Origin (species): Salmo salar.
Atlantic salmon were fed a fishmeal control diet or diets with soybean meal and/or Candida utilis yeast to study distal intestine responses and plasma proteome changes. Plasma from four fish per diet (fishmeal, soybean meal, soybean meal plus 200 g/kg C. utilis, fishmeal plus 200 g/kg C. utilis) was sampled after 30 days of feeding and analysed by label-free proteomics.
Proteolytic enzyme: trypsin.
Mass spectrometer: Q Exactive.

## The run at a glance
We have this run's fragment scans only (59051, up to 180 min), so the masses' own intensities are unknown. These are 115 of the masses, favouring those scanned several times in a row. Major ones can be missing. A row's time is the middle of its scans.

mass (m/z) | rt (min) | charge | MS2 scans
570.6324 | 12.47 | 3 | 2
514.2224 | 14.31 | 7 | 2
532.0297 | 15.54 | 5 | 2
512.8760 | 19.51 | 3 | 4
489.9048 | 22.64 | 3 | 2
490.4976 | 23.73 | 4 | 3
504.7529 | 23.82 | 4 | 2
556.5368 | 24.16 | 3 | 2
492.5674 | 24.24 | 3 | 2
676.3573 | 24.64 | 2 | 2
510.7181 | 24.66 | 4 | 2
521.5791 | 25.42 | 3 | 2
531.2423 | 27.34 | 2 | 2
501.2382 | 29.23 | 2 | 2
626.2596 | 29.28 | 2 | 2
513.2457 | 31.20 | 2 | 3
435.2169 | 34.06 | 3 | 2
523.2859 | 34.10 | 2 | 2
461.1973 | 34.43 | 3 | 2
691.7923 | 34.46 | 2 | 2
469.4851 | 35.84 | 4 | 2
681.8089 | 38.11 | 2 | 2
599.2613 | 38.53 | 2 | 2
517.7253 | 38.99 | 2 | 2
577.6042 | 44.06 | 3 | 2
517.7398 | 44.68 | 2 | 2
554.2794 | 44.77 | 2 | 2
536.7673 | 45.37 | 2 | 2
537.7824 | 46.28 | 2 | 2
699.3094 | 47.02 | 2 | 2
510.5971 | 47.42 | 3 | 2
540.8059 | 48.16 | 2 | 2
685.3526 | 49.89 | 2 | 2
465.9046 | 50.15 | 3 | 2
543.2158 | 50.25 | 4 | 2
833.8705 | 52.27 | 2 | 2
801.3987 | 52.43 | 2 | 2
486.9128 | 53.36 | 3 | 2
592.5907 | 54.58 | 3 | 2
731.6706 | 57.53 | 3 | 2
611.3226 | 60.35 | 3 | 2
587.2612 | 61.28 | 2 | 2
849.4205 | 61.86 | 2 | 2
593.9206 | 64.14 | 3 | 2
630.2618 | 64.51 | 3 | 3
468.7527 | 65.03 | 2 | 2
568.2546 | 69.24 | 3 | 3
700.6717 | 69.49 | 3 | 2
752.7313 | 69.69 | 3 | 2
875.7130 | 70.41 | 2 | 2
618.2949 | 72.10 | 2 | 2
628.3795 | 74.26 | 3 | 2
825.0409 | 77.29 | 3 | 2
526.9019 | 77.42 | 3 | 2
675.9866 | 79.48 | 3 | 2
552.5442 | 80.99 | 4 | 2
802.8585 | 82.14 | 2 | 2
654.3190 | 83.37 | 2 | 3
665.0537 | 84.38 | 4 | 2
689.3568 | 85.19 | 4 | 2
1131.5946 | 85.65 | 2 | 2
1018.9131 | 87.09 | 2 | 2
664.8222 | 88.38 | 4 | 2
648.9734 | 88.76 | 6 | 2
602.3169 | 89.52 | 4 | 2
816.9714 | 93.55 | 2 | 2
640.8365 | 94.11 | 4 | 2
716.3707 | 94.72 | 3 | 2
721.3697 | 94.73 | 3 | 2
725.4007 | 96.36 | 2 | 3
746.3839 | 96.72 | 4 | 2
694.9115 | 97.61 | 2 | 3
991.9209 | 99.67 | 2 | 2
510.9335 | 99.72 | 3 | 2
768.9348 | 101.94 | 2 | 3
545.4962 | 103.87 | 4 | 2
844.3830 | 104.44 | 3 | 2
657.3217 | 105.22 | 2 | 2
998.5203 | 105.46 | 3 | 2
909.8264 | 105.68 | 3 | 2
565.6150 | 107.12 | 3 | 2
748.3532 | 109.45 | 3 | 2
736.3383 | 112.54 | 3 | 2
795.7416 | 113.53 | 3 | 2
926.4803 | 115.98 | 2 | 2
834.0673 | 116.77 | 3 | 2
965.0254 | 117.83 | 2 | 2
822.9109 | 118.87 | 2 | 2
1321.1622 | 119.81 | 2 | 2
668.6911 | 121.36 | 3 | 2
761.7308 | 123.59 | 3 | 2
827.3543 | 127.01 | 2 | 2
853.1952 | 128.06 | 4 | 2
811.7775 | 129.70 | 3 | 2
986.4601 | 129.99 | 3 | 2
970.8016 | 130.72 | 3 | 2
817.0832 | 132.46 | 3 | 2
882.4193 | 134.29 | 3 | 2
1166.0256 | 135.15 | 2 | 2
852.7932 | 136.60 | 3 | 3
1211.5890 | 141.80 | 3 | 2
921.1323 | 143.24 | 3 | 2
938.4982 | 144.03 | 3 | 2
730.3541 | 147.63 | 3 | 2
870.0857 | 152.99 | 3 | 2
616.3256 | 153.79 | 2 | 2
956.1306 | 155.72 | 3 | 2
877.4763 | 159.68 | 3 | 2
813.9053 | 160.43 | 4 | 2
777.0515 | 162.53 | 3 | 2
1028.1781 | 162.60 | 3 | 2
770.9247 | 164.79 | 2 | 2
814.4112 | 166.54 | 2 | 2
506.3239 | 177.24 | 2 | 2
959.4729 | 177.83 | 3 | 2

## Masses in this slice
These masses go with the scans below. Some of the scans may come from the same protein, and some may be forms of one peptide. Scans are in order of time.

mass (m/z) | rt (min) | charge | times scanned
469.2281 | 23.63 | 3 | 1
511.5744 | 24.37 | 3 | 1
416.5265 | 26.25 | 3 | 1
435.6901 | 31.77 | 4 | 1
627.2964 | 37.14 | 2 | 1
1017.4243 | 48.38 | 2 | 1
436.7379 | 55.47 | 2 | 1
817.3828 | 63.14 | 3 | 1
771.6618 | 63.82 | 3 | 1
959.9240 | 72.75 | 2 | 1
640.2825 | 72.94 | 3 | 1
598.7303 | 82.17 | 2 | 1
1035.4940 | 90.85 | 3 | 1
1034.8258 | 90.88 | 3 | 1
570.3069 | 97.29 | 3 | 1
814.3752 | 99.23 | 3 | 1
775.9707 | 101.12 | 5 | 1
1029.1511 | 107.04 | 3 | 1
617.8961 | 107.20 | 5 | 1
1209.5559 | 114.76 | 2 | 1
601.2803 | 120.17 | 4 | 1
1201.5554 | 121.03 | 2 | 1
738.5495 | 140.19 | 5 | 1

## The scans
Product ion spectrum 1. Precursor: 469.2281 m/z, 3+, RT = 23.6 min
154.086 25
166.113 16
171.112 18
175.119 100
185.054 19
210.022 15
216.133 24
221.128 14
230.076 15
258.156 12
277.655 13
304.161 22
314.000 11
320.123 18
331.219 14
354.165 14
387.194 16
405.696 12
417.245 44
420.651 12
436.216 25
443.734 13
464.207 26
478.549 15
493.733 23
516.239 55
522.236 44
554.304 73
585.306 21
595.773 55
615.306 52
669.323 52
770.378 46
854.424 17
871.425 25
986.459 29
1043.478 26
Likeliest peptide: SKFGDTTDHIER
Posterior probability: 99%
Alternatives: -
From: Hemopexin (hpxa, A0A1S3PQV6)
Ion assignments: y1 at 175.12, b2 at 216.13, y4 2+ at 277.66, y2 at 304.16, int FGD at 320.12, y3 at 417.25, y7 2+ at 436.22, y8 2+ at 493.73, y9 2+ at 522.24, y4 at 554.30, y10 2+ at 595.77, y5 at 669.32, y6 at 770.38, y7 at 871.43, y8 at 986.46, y9 at 1043.48

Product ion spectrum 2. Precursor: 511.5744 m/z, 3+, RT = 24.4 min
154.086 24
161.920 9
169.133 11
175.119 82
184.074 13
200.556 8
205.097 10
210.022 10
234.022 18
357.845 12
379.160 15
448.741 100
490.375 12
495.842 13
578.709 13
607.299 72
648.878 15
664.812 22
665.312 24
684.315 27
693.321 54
Likeliest peptide: FGDTTDH[Carbamidomethyl]IERER
Posterior probability: 30%
Alternatives: -
From: Hemopexin (hpxa, A0A1S3PQV6), if the peptide is right
Ion assignments: y1 at 175.12, b2 at 205.10, y6 2+ at 448.74, y9 2+ at 607.30, y10 2+ at 664.81, y10 2+ M+1 at 665.31, y11-H2O 2+ at 684.32, y11 2+ at 693.32

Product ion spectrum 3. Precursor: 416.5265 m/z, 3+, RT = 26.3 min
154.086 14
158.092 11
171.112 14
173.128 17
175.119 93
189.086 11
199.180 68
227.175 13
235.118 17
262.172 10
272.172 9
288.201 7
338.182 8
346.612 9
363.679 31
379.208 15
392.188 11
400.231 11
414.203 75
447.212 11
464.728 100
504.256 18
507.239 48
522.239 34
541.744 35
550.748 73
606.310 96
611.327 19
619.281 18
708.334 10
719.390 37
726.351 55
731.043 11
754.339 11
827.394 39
Likeliest peptide: FGDTTDH[Carbamidomethyl]IER
Posterior probability: 70%
Alternatives: -
From: Hemopexin (hpxa, A0A1S3PQV6), if the peptide is right
Ion assignments: y1-NH3 at 158.09, y1 at 175.12, y5 2+ at 363.68, y6 2+ at 414.20, y7 2+ at 464.73, y8 2+ at 522.24, y9-H2O 2+ at 541.74, y9 2+ at 550.75, y4 at 611.33, y5-H2O at 708.33, y5 at 726.35, y6 at 827.39

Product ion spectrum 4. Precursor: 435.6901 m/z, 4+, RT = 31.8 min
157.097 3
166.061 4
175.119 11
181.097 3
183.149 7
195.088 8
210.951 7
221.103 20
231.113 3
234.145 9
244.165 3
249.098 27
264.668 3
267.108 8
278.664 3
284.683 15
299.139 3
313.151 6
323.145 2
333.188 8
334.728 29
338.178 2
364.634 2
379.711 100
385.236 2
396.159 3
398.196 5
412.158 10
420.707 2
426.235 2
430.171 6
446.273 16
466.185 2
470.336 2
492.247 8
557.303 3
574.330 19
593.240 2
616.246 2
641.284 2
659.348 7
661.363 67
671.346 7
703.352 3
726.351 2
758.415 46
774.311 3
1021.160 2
Likeliest peptide: EHYYC[Carbamidomethyl]FHGHQFSK
Posterior probability: 99%
Alternatives: -
From: Hemopexin (hpxa, A0A1S3PQV6)
Ion assignments: y2 at 234.15, b2-H2O at 249.10, b2 at 267.11, b3-H2O at 412.16, y7 2+ at 420.71, b3 at 430.17, y4-NH3 at 492.25, b4 at 593.24, b9 2+ at 616.25, y6 at 703.35

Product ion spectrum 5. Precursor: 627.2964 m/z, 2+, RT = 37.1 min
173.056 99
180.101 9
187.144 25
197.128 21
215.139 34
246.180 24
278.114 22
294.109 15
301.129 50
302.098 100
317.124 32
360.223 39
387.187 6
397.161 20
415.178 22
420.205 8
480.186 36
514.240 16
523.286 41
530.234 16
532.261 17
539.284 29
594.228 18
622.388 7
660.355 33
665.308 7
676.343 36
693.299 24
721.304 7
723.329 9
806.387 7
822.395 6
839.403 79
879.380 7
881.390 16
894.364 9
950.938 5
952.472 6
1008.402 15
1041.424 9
Likeliest peptide: GDEIYH[Oxidation]YNVK
Posterior probability: 75%
Alternatives: -
From: Hemopexin (hpxa, A0A1S3PQV6), if the peptide is right
Ion assignments: b2 at 173.06, y2 at 246.18, int YN at 278.11, b3 at 302.10, int YH[Oxidation] at 317.12, y3 at 360.22, a4 at 387.19, b4 at 415.18, y6 2+ at 420.21, int YH[Oxidation]Y at 480.19, y4 at 523.29, int H[Oxidation]YNV at 530.23, y8-H2O 2+ at 532.26, int YH[Oxidation]YN at 594.23, y5 at 676.34, y6 at 839.40, b7 at 894.36, b8 at 1008.40

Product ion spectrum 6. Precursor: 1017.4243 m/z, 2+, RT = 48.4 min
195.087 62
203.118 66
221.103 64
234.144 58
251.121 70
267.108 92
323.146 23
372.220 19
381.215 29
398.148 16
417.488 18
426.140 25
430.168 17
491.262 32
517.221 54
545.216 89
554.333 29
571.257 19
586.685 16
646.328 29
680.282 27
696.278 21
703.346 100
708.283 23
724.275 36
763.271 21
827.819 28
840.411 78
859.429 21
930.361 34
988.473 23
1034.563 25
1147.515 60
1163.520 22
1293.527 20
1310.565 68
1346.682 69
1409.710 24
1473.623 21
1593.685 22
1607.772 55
Compared with scan 4, this peptide measures about 294.10 Da heavier. Recurring here: that scan's y2 and y6. Shifted by that mass: that scan's b3 to 724.28 (b5 here).
Likeliest peptide: FM[Oxidation]EHYYC[Carbamidomethyl]FHGHQFSK
Posterior probability: 99%
Alternatives: -
From: Hemopexin (hpxa, A0A1S3PQV6)
Ion assignments: y2 at 234.14, int GHQ at 323.15, y3 at 381.22, y4-H2O at 491.26, y5 at 646.33, a5 at 696.28, y6 at 703.35, b5 at 724.28, y7 at 840.41, y9 at 1147.52, y10-NH3 at 1293.53, y10 at 1310.57, y11 at 1473.62, y12-NH3 at 1593.69

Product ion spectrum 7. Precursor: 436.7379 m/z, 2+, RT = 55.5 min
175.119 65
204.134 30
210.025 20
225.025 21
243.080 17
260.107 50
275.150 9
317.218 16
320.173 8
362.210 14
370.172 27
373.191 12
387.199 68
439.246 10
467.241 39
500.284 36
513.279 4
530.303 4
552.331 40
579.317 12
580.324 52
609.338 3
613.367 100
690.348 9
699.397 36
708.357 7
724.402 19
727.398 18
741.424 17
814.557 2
Likeliest peptide: MQLIPDR
Posterior probability: 99%
Alternatives: -
From: Coagulation factor XIII B chain isoform X1 (LOC106560552, A0ABM3CBD8)
Ion assignments: y1 at 175.12, b2-NH3 at 243.08, b2 at 260.11, y6-H2O 2+ at 362.21, y3-NH3 at 370.17, b3 at 373.19, y3 at 387.20, y4 at 500.28, y5 at 613.37, y6-NH3 at 724.40, y6 at 741.42

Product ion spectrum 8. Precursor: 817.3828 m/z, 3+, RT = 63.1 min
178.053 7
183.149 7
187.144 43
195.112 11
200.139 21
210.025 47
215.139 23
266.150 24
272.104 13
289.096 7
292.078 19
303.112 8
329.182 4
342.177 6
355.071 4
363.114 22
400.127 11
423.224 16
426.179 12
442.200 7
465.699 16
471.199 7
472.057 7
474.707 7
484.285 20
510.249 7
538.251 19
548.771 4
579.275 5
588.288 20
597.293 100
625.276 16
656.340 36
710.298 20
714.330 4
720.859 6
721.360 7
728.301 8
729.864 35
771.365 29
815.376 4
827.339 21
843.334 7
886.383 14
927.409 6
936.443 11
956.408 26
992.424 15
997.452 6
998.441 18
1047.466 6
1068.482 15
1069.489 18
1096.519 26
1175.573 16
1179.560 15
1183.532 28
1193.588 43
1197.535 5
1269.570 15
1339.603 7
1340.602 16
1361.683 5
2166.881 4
Likeliest peptide: TIEC[Carbamidomethyl]QVTC[Carbamidomethyl]PPAPPIDN[Deamidated]GDHTVK
Posterior probability: 90%
Alternatives: -
From: Coagulation factor XIII B chain isoform X1 (LOC106560552, A0ABM3CBD8)
Ion assignments: a2 at 187.14, int PP at 195.11, b2 at 215.14, int PPA at 266.15, int C[Carbamidomethyl]Q at 289.10, int QVT at 329.18, int PPID at 423.22, int C[Carbamidomethyl]PPA at 426.18, y4 at 484.29, int PPIDN[Deamidated] at 538.25, y10 2+ at 548.77, y11-H2O 2+ at 588.29, y11 2+ at 597.29, y6 at 656.34, y14-H2O 2+ at 720.86, y14-NH3 2+ at 721.36, y14 2+ at 729.86, y7 at 771.37, b7-NH3 at 815.38, y8 at 886.38, b8 at 992.42, y10 at 1096.52, y11-H2O at 1175.57, y11 at 1193.59, y13 at 1361.68

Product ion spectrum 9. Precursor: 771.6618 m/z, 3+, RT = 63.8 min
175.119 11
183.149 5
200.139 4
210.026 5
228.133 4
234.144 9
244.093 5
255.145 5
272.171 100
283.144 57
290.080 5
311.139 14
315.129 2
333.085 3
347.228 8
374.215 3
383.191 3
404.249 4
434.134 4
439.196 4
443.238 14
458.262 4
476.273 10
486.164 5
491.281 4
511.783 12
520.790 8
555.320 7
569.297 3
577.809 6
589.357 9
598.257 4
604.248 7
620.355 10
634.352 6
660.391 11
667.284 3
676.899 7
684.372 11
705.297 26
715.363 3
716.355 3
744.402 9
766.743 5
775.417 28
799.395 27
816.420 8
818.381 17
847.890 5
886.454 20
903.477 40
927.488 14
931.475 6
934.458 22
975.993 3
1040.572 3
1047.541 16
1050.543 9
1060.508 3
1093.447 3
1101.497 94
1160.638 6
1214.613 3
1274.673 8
Likeliest peptide: EDGKWSSSTDC[Carbamidomethyl]ELITC[Carbamidomethyl]GDPR
Posterior probability: 90%
Alternatives: -
From: Coagulation factor XIII B chain isoform X1 (LOC106560552, A0ABM3CBD8)
Ion assignments: y1 at 175.12, y2-NH3 at 255.15, y2 at 272.17, int C[Carbamidomethyl]GD at 333.09, int TC[Carbamidomethyl]GD at 434.13, b5-H2O at 598.26, y5 at 604.25, y6 at 705.30, y7 at 818.38, y9 at 1060.51, b10 at 1093.45

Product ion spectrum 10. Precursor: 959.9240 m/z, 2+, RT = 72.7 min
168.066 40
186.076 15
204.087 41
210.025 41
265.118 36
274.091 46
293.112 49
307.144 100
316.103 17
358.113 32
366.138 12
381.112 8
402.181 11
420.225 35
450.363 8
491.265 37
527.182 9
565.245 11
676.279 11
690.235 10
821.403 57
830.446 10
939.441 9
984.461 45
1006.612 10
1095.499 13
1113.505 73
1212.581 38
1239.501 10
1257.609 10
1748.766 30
Likeliest peptide: YENGDQVEYGC[Carbamidomethyl]LAIC[Carbamidomethyl]K
Posterior probability: 99%
Alternatives: -
From: Coagulation factor XIII B chain isoform X1 (LOC106560552, A0ABM3CBD8)
Ion assignments: a2 at 265.12, b2 at 293.11, y2 at 307.14, int GC[Carbamidomethyl]LA at 402.18, y3 at 420.23, y4 at 491.27, b6-NH3 at 690.24, y7 at 821.40, y8 at 984.46, y9-H2O at 1095.50, y9 at 1113.51, y10 at 1212.58

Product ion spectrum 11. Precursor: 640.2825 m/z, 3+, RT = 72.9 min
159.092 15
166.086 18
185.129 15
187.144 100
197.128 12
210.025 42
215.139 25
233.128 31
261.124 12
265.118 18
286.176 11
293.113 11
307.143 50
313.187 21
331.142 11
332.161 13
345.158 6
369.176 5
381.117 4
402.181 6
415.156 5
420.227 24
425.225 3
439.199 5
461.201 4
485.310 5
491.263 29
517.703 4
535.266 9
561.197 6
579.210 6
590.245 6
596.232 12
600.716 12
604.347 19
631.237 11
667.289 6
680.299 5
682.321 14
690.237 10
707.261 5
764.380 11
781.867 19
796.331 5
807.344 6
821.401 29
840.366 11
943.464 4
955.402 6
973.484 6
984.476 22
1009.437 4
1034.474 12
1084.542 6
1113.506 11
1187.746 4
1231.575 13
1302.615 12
The same neutral mass as scan 10, at another charge and at about the same time. Recurring here: that scan's b2, y2, y3, y4, y7, y8 and y9.
Likeliest peptide: YENGDQVEYGC[Carbamidomethyl]LAIC[Carbamidomethyl]K
Posterior probability: 99%
Alternatives: -
From: Coagulation factor XIII B chain isoform X1 (LOC106560552, A0ABM3CBD8)
Ion assignments: a2 at 265.12, b2 at 293.11, y2 at 307.14, int GC[Carbamidomethyl]L at 331.14, int C[Carbamidomethyl]LA at 345.16, int GC[Carbamidomethyl]LA at 402.18, int NGDQ at 415.16, y3 at 420.23, y4 at 491.26, b5-H2O at 561.20, b5 at 579.21, y5 at 604.35, b6-NH3 at 690.24, b6 at 707.26, y6 at 764.38, y7 at 821.40, y8 at 984.48, y9 at 1113.51
Probable co-eluting peptide: TLAAPYAEEYKEQMFK (3+, m/z 640.31): b2 at 215.14, b3 at 286.18, y3 at 425.23, y5 at 682.32, y7 at 973.48

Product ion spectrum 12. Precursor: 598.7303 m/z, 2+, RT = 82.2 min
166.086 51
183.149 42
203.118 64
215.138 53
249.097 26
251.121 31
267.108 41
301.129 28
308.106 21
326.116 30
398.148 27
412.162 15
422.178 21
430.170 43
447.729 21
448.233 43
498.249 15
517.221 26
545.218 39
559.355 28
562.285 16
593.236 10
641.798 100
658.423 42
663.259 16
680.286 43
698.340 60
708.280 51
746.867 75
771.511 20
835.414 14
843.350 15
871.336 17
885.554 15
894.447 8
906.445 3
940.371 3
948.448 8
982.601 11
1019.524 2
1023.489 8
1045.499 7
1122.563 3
Likeliest peptide: FMEHYYC[Carbamidomethyl]F
Posterior probability: 95%
Alternatives: -
From: Hemopexin (hpxa, A0A1S3PQV6)
Ion assignments: y1 at 166.09, a2 at 251.12, y2-H2O at 308.11, y2 at 326.12, a4 at 517.22, b4 at 545.22, a5 at 680.29, b5 at 708.28, a6 at 843.35, b6 at 871.34

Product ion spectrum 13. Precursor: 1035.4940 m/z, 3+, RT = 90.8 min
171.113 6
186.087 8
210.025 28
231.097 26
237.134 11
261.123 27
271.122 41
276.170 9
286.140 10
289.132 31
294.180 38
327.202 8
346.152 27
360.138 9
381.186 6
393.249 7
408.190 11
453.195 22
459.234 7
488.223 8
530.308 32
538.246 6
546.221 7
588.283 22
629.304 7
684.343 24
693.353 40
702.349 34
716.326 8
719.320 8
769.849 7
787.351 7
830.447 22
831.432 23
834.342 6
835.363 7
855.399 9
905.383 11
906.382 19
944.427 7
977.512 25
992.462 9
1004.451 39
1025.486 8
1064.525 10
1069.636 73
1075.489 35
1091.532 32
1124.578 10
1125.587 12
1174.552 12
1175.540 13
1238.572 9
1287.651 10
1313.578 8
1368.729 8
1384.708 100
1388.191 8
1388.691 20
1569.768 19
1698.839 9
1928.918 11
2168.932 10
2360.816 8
Likeliest peptide: C[Carbamidomethyl]KGLEMDAVAVTEEGQPYFFKGDHVFK with an M+2 precursor
Posterior probability: 99%
Alternatives: -
From: Hemopexin (hpxa, A0A1S3PQV6)
Ion assignments: int GL at 171.11, int GQ at 186.09, int TE at 231.10, int HV at 237.13, int PY at 261.12, b2-H2O at 271.12, y2-H2O at 276.17, int DAV at 286.14, b2 at 289.13, y2 at 294.18, b3 at 346.15, int TEE at 360.14, y3 at 393.25, int PYF at 408.19, b8 2+ at 453.20, b4 at 459.23, y4 at 530.31, b10 2+ at 538.25, b5 at 588.28, b12-H2O 2+ at 629.30, y6-H2O at 684.34, y6 at 702.35, b6 at 719.32, b15-NH3 2+ at 787.35, y7 at 830.45, b7 at 834.34, b8 at 905.38, b8 M+1 at 906.38, y8 at 977.51, b9 at 1004.45, b10 at 1075.49, y9 at 1124.58, y9 M+1 at 1125.59, b11 at 1174.55, y10 at 1287.65, y11 at 1384.71, y13 at 1569.77, y14 at 1698.84, y16 at 1928.92

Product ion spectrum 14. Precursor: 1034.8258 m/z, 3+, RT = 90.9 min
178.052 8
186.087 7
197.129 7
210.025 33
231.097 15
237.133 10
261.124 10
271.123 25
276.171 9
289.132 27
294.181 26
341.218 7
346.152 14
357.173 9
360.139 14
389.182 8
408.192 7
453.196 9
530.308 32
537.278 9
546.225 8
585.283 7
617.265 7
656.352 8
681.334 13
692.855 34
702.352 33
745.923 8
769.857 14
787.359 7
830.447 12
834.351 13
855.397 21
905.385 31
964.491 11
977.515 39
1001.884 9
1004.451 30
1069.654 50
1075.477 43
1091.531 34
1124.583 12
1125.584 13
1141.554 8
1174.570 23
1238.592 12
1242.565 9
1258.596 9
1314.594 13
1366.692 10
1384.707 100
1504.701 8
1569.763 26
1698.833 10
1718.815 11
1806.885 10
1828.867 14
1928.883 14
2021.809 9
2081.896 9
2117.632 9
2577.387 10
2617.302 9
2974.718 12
Likeliest peptide: C[Carbamidomethyl]KGLEMDAVAVTEEGQPYFFKGDHVFK
Posterior probability: 99%
Alternatives: -
From: Hemopexin (hpxa, A0A1S3PQV6)
Ion assignments: int GQ at 186.09, y3 2+ at 197.13, int TE at 231.10, int HV at 237.13, int PY at 261.12, b2-H2O at 271.12, y2-H2O at 276.17, b2 at 289.13, y2 at 294.18, int AVAV at 341.22, b3 at 346.15, int DAVA at 357.17, int TEE at 360.14, int QPY at 389.18, int PYF at 408.19, b8 2+ at 453.20, y4 at 530.31, y11 2+ at 692.86, y6 at 702.35, b15-NH3 2+ at 787.36, y7 at 830.45, b7 at 834.35, b8 at 905.39, y8 at 977.52, b9 at 1004.45, b10 at 1075.48, y9 at 1124.58, y9 M+1 at 1125.58, b11 at 1174.57, b12-NH3 at 1258.60, y11-H2O at 1366.69, y11 at 1384.71, y13 at 1569.76, y14 at 1698.83, y16 at 1928.88

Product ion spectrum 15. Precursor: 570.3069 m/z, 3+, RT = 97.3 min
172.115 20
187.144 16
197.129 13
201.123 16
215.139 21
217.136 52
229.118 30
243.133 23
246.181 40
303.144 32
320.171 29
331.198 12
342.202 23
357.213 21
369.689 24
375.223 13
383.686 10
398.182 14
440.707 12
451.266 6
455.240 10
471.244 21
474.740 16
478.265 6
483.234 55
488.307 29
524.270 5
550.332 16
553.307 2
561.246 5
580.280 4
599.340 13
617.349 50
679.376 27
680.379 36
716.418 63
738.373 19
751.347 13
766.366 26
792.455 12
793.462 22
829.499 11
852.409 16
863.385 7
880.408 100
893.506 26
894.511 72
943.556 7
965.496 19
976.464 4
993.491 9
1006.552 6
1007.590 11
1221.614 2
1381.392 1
Likeliest peptide: YRYPWNIVEIEVK
Posterior probability: 99%
Alternatives: -
From: Coagulation factor XIII B chain isoform X1 (LOC106560552, A0ABM3CBD8)
Ion assignments: int VE-CO at 201.12, int EI-CO at 215.14, int VE at 229.12, int EI at 243.13, y2 at 246.18, b2-NH3 at 303.14, b2 at 320.17, int IVE at 342.20, y3-H2O at 357.21, y3 at 375.22, b5 2+ at 383.69, int PWN at 398.18, b6 2+ at 440.71, a3 at 455.24, int VEIE at 471.24, b3 at 483.23, y4 at 488.31, int YPWN at 561.25, y5-H2O at 599.34, y5 at 617.35, y6 at 716.42, a5 at 738.37, b5 at 766.37, y7 at 829.50, a6 at 852.41, b6-NH3 at 863.39, b6 at 880.41, a7 at 965.50, b7-NH3 at 976.46, b7 at 993.49

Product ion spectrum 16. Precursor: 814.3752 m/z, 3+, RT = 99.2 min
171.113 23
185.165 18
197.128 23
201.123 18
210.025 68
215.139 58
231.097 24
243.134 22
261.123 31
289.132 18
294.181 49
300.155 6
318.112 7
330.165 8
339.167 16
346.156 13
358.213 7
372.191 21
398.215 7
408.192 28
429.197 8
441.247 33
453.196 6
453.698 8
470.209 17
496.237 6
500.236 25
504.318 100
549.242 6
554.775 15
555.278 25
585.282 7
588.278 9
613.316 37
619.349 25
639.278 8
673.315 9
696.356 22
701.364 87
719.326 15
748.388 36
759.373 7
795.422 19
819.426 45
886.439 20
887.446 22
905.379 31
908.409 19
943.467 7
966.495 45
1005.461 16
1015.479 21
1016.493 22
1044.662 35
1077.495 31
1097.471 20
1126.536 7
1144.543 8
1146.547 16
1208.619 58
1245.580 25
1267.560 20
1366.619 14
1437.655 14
Likeliest peptide: no confident match

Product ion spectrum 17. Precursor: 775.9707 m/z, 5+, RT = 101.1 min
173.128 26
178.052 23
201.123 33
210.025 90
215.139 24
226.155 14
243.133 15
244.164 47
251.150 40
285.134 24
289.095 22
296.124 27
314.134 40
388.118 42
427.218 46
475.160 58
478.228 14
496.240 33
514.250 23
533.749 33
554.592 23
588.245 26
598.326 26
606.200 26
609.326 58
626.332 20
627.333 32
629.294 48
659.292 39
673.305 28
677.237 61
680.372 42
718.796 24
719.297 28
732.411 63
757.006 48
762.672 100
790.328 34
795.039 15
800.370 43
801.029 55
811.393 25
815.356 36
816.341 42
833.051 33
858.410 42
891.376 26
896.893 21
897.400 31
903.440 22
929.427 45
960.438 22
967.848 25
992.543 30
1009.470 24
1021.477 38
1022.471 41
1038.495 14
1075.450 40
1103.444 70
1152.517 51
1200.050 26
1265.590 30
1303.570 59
Likeliest peptide: C[Carbamidomethyl]LRPC[Carbamidomethyl]EIHTFDAEYHLQDLPLIMYMEHGEKK with an M+2 precursor
Posterior probability: 90%
Alternatives: -
From: Coagulation factor XIII B chain isoform X1 (LOC106560552, A0ABM3CBD8)
Ion assignments: y6 3+ at 243.13, b8 2+ at 533.75, y5 at 598.33, b18 3+ at 762.67, b19 3+ at 800.37, b13 2+ at 815.36, b6 at 816.34, y7 at 858.41, b14 2+ at 896.89, b14 2+ M+1 at 897.40, b7 at 929.43, y8 at 1021.48, y9 at 1152.52, b19 2+ at 1200.05, y10 at 1265.59

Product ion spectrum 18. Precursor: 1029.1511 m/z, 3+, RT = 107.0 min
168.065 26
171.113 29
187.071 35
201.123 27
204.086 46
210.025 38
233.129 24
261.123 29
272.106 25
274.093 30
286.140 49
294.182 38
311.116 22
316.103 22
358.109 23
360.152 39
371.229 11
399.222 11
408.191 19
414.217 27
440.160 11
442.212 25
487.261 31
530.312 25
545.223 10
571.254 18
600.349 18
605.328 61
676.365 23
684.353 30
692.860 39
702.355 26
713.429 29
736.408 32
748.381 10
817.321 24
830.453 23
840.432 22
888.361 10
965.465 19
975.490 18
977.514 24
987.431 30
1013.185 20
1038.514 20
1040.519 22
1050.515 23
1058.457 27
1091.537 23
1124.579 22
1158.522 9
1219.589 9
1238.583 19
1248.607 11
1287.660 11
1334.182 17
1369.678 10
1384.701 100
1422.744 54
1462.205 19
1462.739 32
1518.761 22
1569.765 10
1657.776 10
Against scan 14, the neutral mass is about 17.02 Da lighter. Recurring here: that scan's y4, y6, y7, y8, y9, y11, y11 2+ and y13. Shifted by that mass: that scan's b2 to 272.11, b7 to 817.32, b8 to 888.36, b9 to 987.43, b10 to 1058.46.
Likeliest peptide: C[Pyro-carbamidomethyl]KGLEMDAVAVTEEGQPYFFKGDHVFK
Posterior probability: 75%
Alternatives: -
From: Hemopexin (hpxa, A0A1S3PQV6), if the peptide is right
Ion assignments: b2 at 272.11, int DAV at 286.14, y2 at 294.18, b3-H2O at 311.12, int VAVT at 371.23, int PYF at 408.19, a4 at 414.22, b4 at 442.21, y4 at 530.31, b5 at 571.25, y6-H2O at 684.35, y11 2+ at 692.86, y6 at 702.36, y12-NH3 2+ at 748.38, b7 at 817.32, y7 at 830.45, b8 at 888.36, y8 at 977.51, b9 at 987.43, b10 at 1058.46, y9 at 1124.58, y10 at 1287.66, y11 at 1384.70, y26-H2O 2+ at 1462.74, y13 at 1569.77

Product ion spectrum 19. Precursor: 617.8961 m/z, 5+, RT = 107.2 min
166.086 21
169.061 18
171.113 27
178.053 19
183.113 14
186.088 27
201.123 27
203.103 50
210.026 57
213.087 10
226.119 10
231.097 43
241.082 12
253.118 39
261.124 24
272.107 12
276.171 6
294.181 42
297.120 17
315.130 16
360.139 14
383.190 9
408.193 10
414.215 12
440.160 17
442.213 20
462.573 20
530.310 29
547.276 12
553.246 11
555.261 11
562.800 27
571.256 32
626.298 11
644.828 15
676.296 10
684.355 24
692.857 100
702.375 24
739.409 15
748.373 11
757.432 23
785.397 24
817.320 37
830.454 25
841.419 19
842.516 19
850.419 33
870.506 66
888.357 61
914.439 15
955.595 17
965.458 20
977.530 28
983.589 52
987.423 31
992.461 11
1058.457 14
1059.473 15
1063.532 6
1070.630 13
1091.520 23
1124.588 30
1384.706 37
Relative to scan 14, the neutral mass is about 17.01 Da lighter. The peaks in common include that scan's y2, y4, y7, y8, y9, y11 and y11 2+. Moved by the same mass: scan 14's b7 to 817.32, b8 to 888.36, b9 to 987.42, b10 to 1058.46.
Likeliest peptide: C[Pyro-carbamidomethyl]KGLEMDAVAVTEEGQPYFFKGDHVFK
Posterior probability: 70%
Alternatives: -
From: Hemopexin (hpxa, A0A1S3PQV6), if the peptide is right
Ion assignments: int GL at 171.11, int VT-H2O at 183.11, int GQ at 186.09, int VT at 201.12, int TE-CO at 203.10, int TE-H2O at 213.09, int QP at 226.12, int TE at 231.10, int PY at 261.12, b2 at 272.11, y2-H2O at 276.17, y2 at 294.18, int EGQ-H2O at 297.12, int EGQ at 315.13, int TEE at 360.14, int PYF at 408.19, a4 at 414.22, b4 at 442.21, y4 at 530.31, b5-H2O at 553.25, int PYFF at 555.26, y9 2+ at 562.80, b5 at 571.26, y6-H2O at 684.36, y11 2+ at 692.86, y12-NH3 2+ at 748.37, y13 2+ at 785.40, b7 at 817.32, y7 at 830.45, b8 at 888.36, y15 2+ at 914.44, y8 at 977.53, b9 at 987.42, b10 at 1058.46, y9 at 1124.59, y11 at 1384.71

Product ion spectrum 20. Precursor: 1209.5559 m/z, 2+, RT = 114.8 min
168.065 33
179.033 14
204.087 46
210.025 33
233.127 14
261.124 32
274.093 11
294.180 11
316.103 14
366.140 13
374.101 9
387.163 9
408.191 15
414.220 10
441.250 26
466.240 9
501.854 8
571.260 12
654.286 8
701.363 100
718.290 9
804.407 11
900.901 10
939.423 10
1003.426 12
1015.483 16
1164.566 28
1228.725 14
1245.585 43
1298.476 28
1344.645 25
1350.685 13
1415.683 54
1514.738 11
Likeliest peptide: C[Pyro-carbamidomethyl]KGLEM[Oxidation]DAVAVTEEGQPYFFK
Posterior probability: 70%
Alternatives: -
From: Hemopexin (hpxa, A0A1S3PQV6), if the peptide is right
Ion assignments: int PY-CO at 233.13, int PY at 261.12, y2 at 294.18, int PYF at 408.19, y3 at 441.25, b5 at 571.26, y5 at 701.36, b6 at 718.29, b9-CH4SO at 939.42, b9 at 1003.43, y8 at 1015.48, y10 at 1245.59, y11 at 1344.65, y12 at 1415.68, y13 at 1514.74

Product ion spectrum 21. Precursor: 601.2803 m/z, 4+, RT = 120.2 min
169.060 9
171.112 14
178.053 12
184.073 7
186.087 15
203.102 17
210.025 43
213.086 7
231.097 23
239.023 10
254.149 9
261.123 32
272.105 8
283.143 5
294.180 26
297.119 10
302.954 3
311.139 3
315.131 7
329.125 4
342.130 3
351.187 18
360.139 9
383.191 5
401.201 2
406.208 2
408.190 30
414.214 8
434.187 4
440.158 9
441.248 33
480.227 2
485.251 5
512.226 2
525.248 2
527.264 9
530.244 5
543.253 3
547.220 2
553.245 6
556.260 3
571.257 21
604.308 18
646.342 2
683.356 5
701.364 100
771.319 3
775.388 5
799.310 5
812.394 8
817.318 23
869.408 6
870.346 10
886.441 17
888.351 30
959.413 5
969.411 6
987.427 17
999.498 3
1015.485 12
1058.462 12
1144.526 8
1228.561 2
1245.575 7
Likeliest peptide: C[Pyro-carbamidomethyl]KGLEMDAVAVTEEGQPYFFK
Posterior probability: 75%
Alternatives: -
From: Hemopexin (hpxa, A0A1S3PQV6), if the peptide is right
Ion assignments: int GL at 171.11, int GQ at 186.09, int TE-CO at 203.10, int TE-H2O at 213.09, int TE at 231.10, int PY at 261.12, b2 at 272.11, int YF-CO at 283.14, y2 at 294.18, int EGQ-H2O at 297.12, int YF at 311.14, int EGQ at 315.13, b3 at 329.13, int TEE-H2O at 342.13, y5 2+ at 351.19, int TEE at 360.14, int AVTE at 401.20, int PYF at 408.19, y3 at 441.25, b5-H2O at 553.25, b5 at 571.26, y4 at 604.31, y5 at 701.36, b7-H2O at 799.31, y6-NH3 at 812.39, b7 at 817.32, y7-NH3 at 869.41, b8-H2O at 870.35, y7 at 886.44, b8 at 888.35, b9-H2O at 969.41, b9 at 987.43, y8 at 1015.49, b10 at 1058.46, y9 at 1144.53, y10 at 1245.58

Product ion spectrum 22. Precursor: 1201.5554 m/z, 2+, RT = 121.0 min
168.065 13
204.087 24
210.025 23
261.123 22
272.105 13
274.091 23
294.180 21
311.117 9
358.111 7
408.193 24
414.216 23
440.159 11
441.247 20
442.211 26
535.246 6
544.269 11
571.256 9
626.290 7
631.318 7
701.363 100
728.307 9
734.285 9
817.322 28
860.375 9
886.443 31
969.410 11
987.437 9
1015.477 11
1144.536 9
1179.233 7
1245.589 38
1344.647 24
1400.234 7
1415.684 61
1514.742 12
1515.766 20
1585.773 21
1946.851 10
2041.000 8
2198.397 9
Likeliest peptide: C[Pyro-carbamidomethyl]KGLEMDAVAVTEEGQPYFFK
Posterior probability: 75%
Alternatives: -
From: Hemopexin (hpxa, A0A1S3PQV6), if the peptide is right
Ion assignments: int PY at 261.12, b2 at 272.11, y2 at 294.18, b3-H2O at 311.12, int PYF at 408.19, a4 at 414.22, y3 at 441.25, b4 at 442.21, b5 at 571.26, y5 at 701.36, b7 at 817.32, y7 at 886.44, b9-H2O at 969.41, b9 at 987.44, y8 at 1015.48, y9 at 1144.54, y10 at 1245.59, y11 at 1344.65, y12 at 1415.68, y13 at 1514.74, y14 at 1585.77

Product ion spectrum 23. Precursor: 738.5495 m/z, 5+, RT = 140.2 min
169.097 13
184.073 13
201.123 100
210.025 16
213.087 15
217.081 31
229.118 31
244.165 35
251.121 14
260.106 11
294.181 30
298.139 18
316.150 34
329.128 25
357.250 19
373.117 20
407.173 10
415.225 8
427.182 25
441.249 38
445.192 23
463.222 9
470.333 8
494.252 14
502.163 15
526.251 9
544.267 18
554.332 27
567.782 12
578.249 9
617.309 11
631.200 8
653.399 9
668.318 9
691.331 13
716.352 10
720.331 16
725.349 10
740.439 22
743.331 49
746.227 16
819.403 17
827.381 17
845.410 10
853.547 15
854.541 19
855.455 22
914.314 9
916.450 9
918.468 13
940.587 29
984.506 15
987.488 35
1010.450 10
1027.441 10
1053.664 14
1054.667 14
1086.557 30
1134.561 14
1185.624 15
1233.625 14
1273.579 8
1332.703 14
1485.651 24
Likeliest peptide: DISEVFPGIPDHLDAAVVC[Carbamidomethyl]PAPDC[Carbamidomethyl]EEDSVIFFK
Posterior probability: 99%
Alternatives: -
From: Hemopexin (hpxa, A0A1S3PQV6)
Ion assignments: int PA at 169.10, a2 at 201.12, int PD at 213.09, int SE at 217.08, b2 at 229.12, int VC[Carbamidomethyl] at 260.11, y2 at 294.18, b3-H2O at 298.14, b3 at 316.15, int C[Carbamidomethyl]PA at 329.13, int PDC[Carbamidomethyl] at 373.12, b4-H2O at 427.18, y3 at 441.25, b4 at 445.19, int PDC[Carbamidomethyl]E at 502.16, b5-H2O at 526.25, b5 at 544.27, y4 at 554.33, int PDC[Carbamidomethyl]EE at 631.20, y5 at 653.40, b6 at 691.33, y6 at 740.44, y12 2+ at 743.33, int PDC[Carbamidomethyl]EED at 746.23, y14 2+ at 827.38, b8 at 845.41, y7 at 855.46, y8 at 984.51, y10 at 1273.58, y12 at 1485.65

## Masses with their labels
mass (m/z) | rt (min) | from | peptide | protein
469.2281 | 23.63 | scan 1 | SKFGDTTDHIER | hpxa
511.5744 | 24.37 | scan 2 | FGDTTDH[Carbamidomethyl]IERER (only a guess) | hpxa, if the peptide is right
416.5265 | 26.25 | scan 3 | FGDTTDH[Carbamidomethyl]IER (uncertain) | hpxa, if the peptide is right
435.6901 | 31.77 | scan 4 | EHYYC[Carbamidomethyl]FHGHQFSK | hpxa
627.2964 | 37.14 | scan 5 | GDEIYH[Oxidation]YNVK (uncertain) | hpxa, if the peptide is right
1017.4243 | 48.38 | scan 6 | FM[Oxidation]EHYYC[Carbamidomethyl]FHGHQFSK | hpxa
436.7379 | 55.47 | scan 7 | MQLIPDR | Coagulation factor XIII B chain isoform X1 (A0ABM3CBD8)
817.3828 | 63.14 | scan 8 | TIEC[Carbamidomethyl]QVTC[Carbamidomethyl]PPAPPIDN[Deamidated]GDHTVK | Coagulation factor XIII B chain isoform X1 (A0ABM3CBD8)
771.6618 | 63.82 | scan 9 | EDGKWSSSTDC[Carbamidomethyl]ELITC[Carbamidomethyl]GDPR | Coagulation factor XIII B chain isoform X1 (A0ABM3CBD8)
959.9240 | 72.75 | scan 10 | YENGDQVEYGC[Carbamidomethyl]LAIC[Carbamidomethyl]K | Coagulation factor XIII B chain isoform X1 (A0ABM3CBD8)
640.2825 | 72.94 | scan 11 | YENGDQVEYGC[Carbamidomethyl]LAIC[Carbamidomethyl]K | Coagulation factor XIII B chain isoform X1 (A0ABM3CBD8)
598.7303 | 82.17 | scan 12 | FMEHYYC[Carbamidomethyl]F | hpxa
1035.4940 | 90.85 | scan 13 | C[Carbamidomethyl]KGLEMDAVAVTEEGQPYFFKGDHVFK with an M+2 precursor | hpxa
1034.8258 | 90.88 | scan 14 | C[Carbamidomethyl]KGLEMDAVAVTEEGQPYFFKGDHVFK | hpxa
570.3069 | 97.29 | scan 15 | YRYPWNIVEIEVK | Coagulation factor XIII B chain isoform X1 (A0ABM3CBD8)
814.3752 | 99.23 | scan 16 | unlabelled | -
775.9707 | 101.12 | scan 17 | C[Carbamidomethyl]LRPC[Carbamidomethyl]EIHTFDAEYHLQDLPLIMYMEHGEKK with an M+2 precursor | Coagulation factor XIII B chain isoform X1 (A0ABM3CBD8)
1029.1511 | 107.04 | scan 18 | C[Pyro-carbamidomethyl]KGLEMDAVAVTEEGQPYFFKGDHVFK (uncertain) | hpxa, if the peptide is right
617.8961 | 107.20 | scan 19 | C[Pyro-carbamidomethyl]KGLEMDAVAVTEEGQPYFFKGDHVFK (uncertain) | hpxa, if the peptide is right
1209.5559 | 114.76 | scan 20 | C[Pyro-carbamidomethyl]KGLEM[Oxidation]DAVAVTEEGQPYFFK (uncertain) | hpxa, if the peptide is right
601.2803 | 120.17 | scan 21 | C[Pyro-carbamidomethyl]KGLEMDAVAVTEEGQPYFFK (uncertain) | hpxa, if the peptide is right
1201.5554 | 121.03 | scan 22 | C[Pyro-carbamidomethyl]KGLEMDAVAVTEEGQPYFFK (uncertain) | hpxa, if the peptide is right
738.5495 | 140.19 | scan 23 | DISEVFPGIPDHLDAAVVC[Carbamidomethyl]PAPDC[Carbamidomethyl]EEDSVIFFK | hpxa

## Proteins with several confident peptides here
- Scans 1, 4, 6, 12, 13, 14 and 23: 6 peptides of Hemopexin (hpxa, A0A1S3PQV6). These scans cover residues 52-78, 144-176, 207-221 and 245-256 of its 448 residues. Scans 2, 3, 5, 18, 19, 20, 21 and 22 may belong here too.
- Scans 7, 8, 9, 10, 11, 15 and 17: 6 peptides of Coagulation factor XIII B chain isoform X1 (LOC106560552, A0ABM3CBD8). These scans cover residues 51-57, 60-75, 140-161, 201-231, 324-343 and 452-464 of its 484 residues.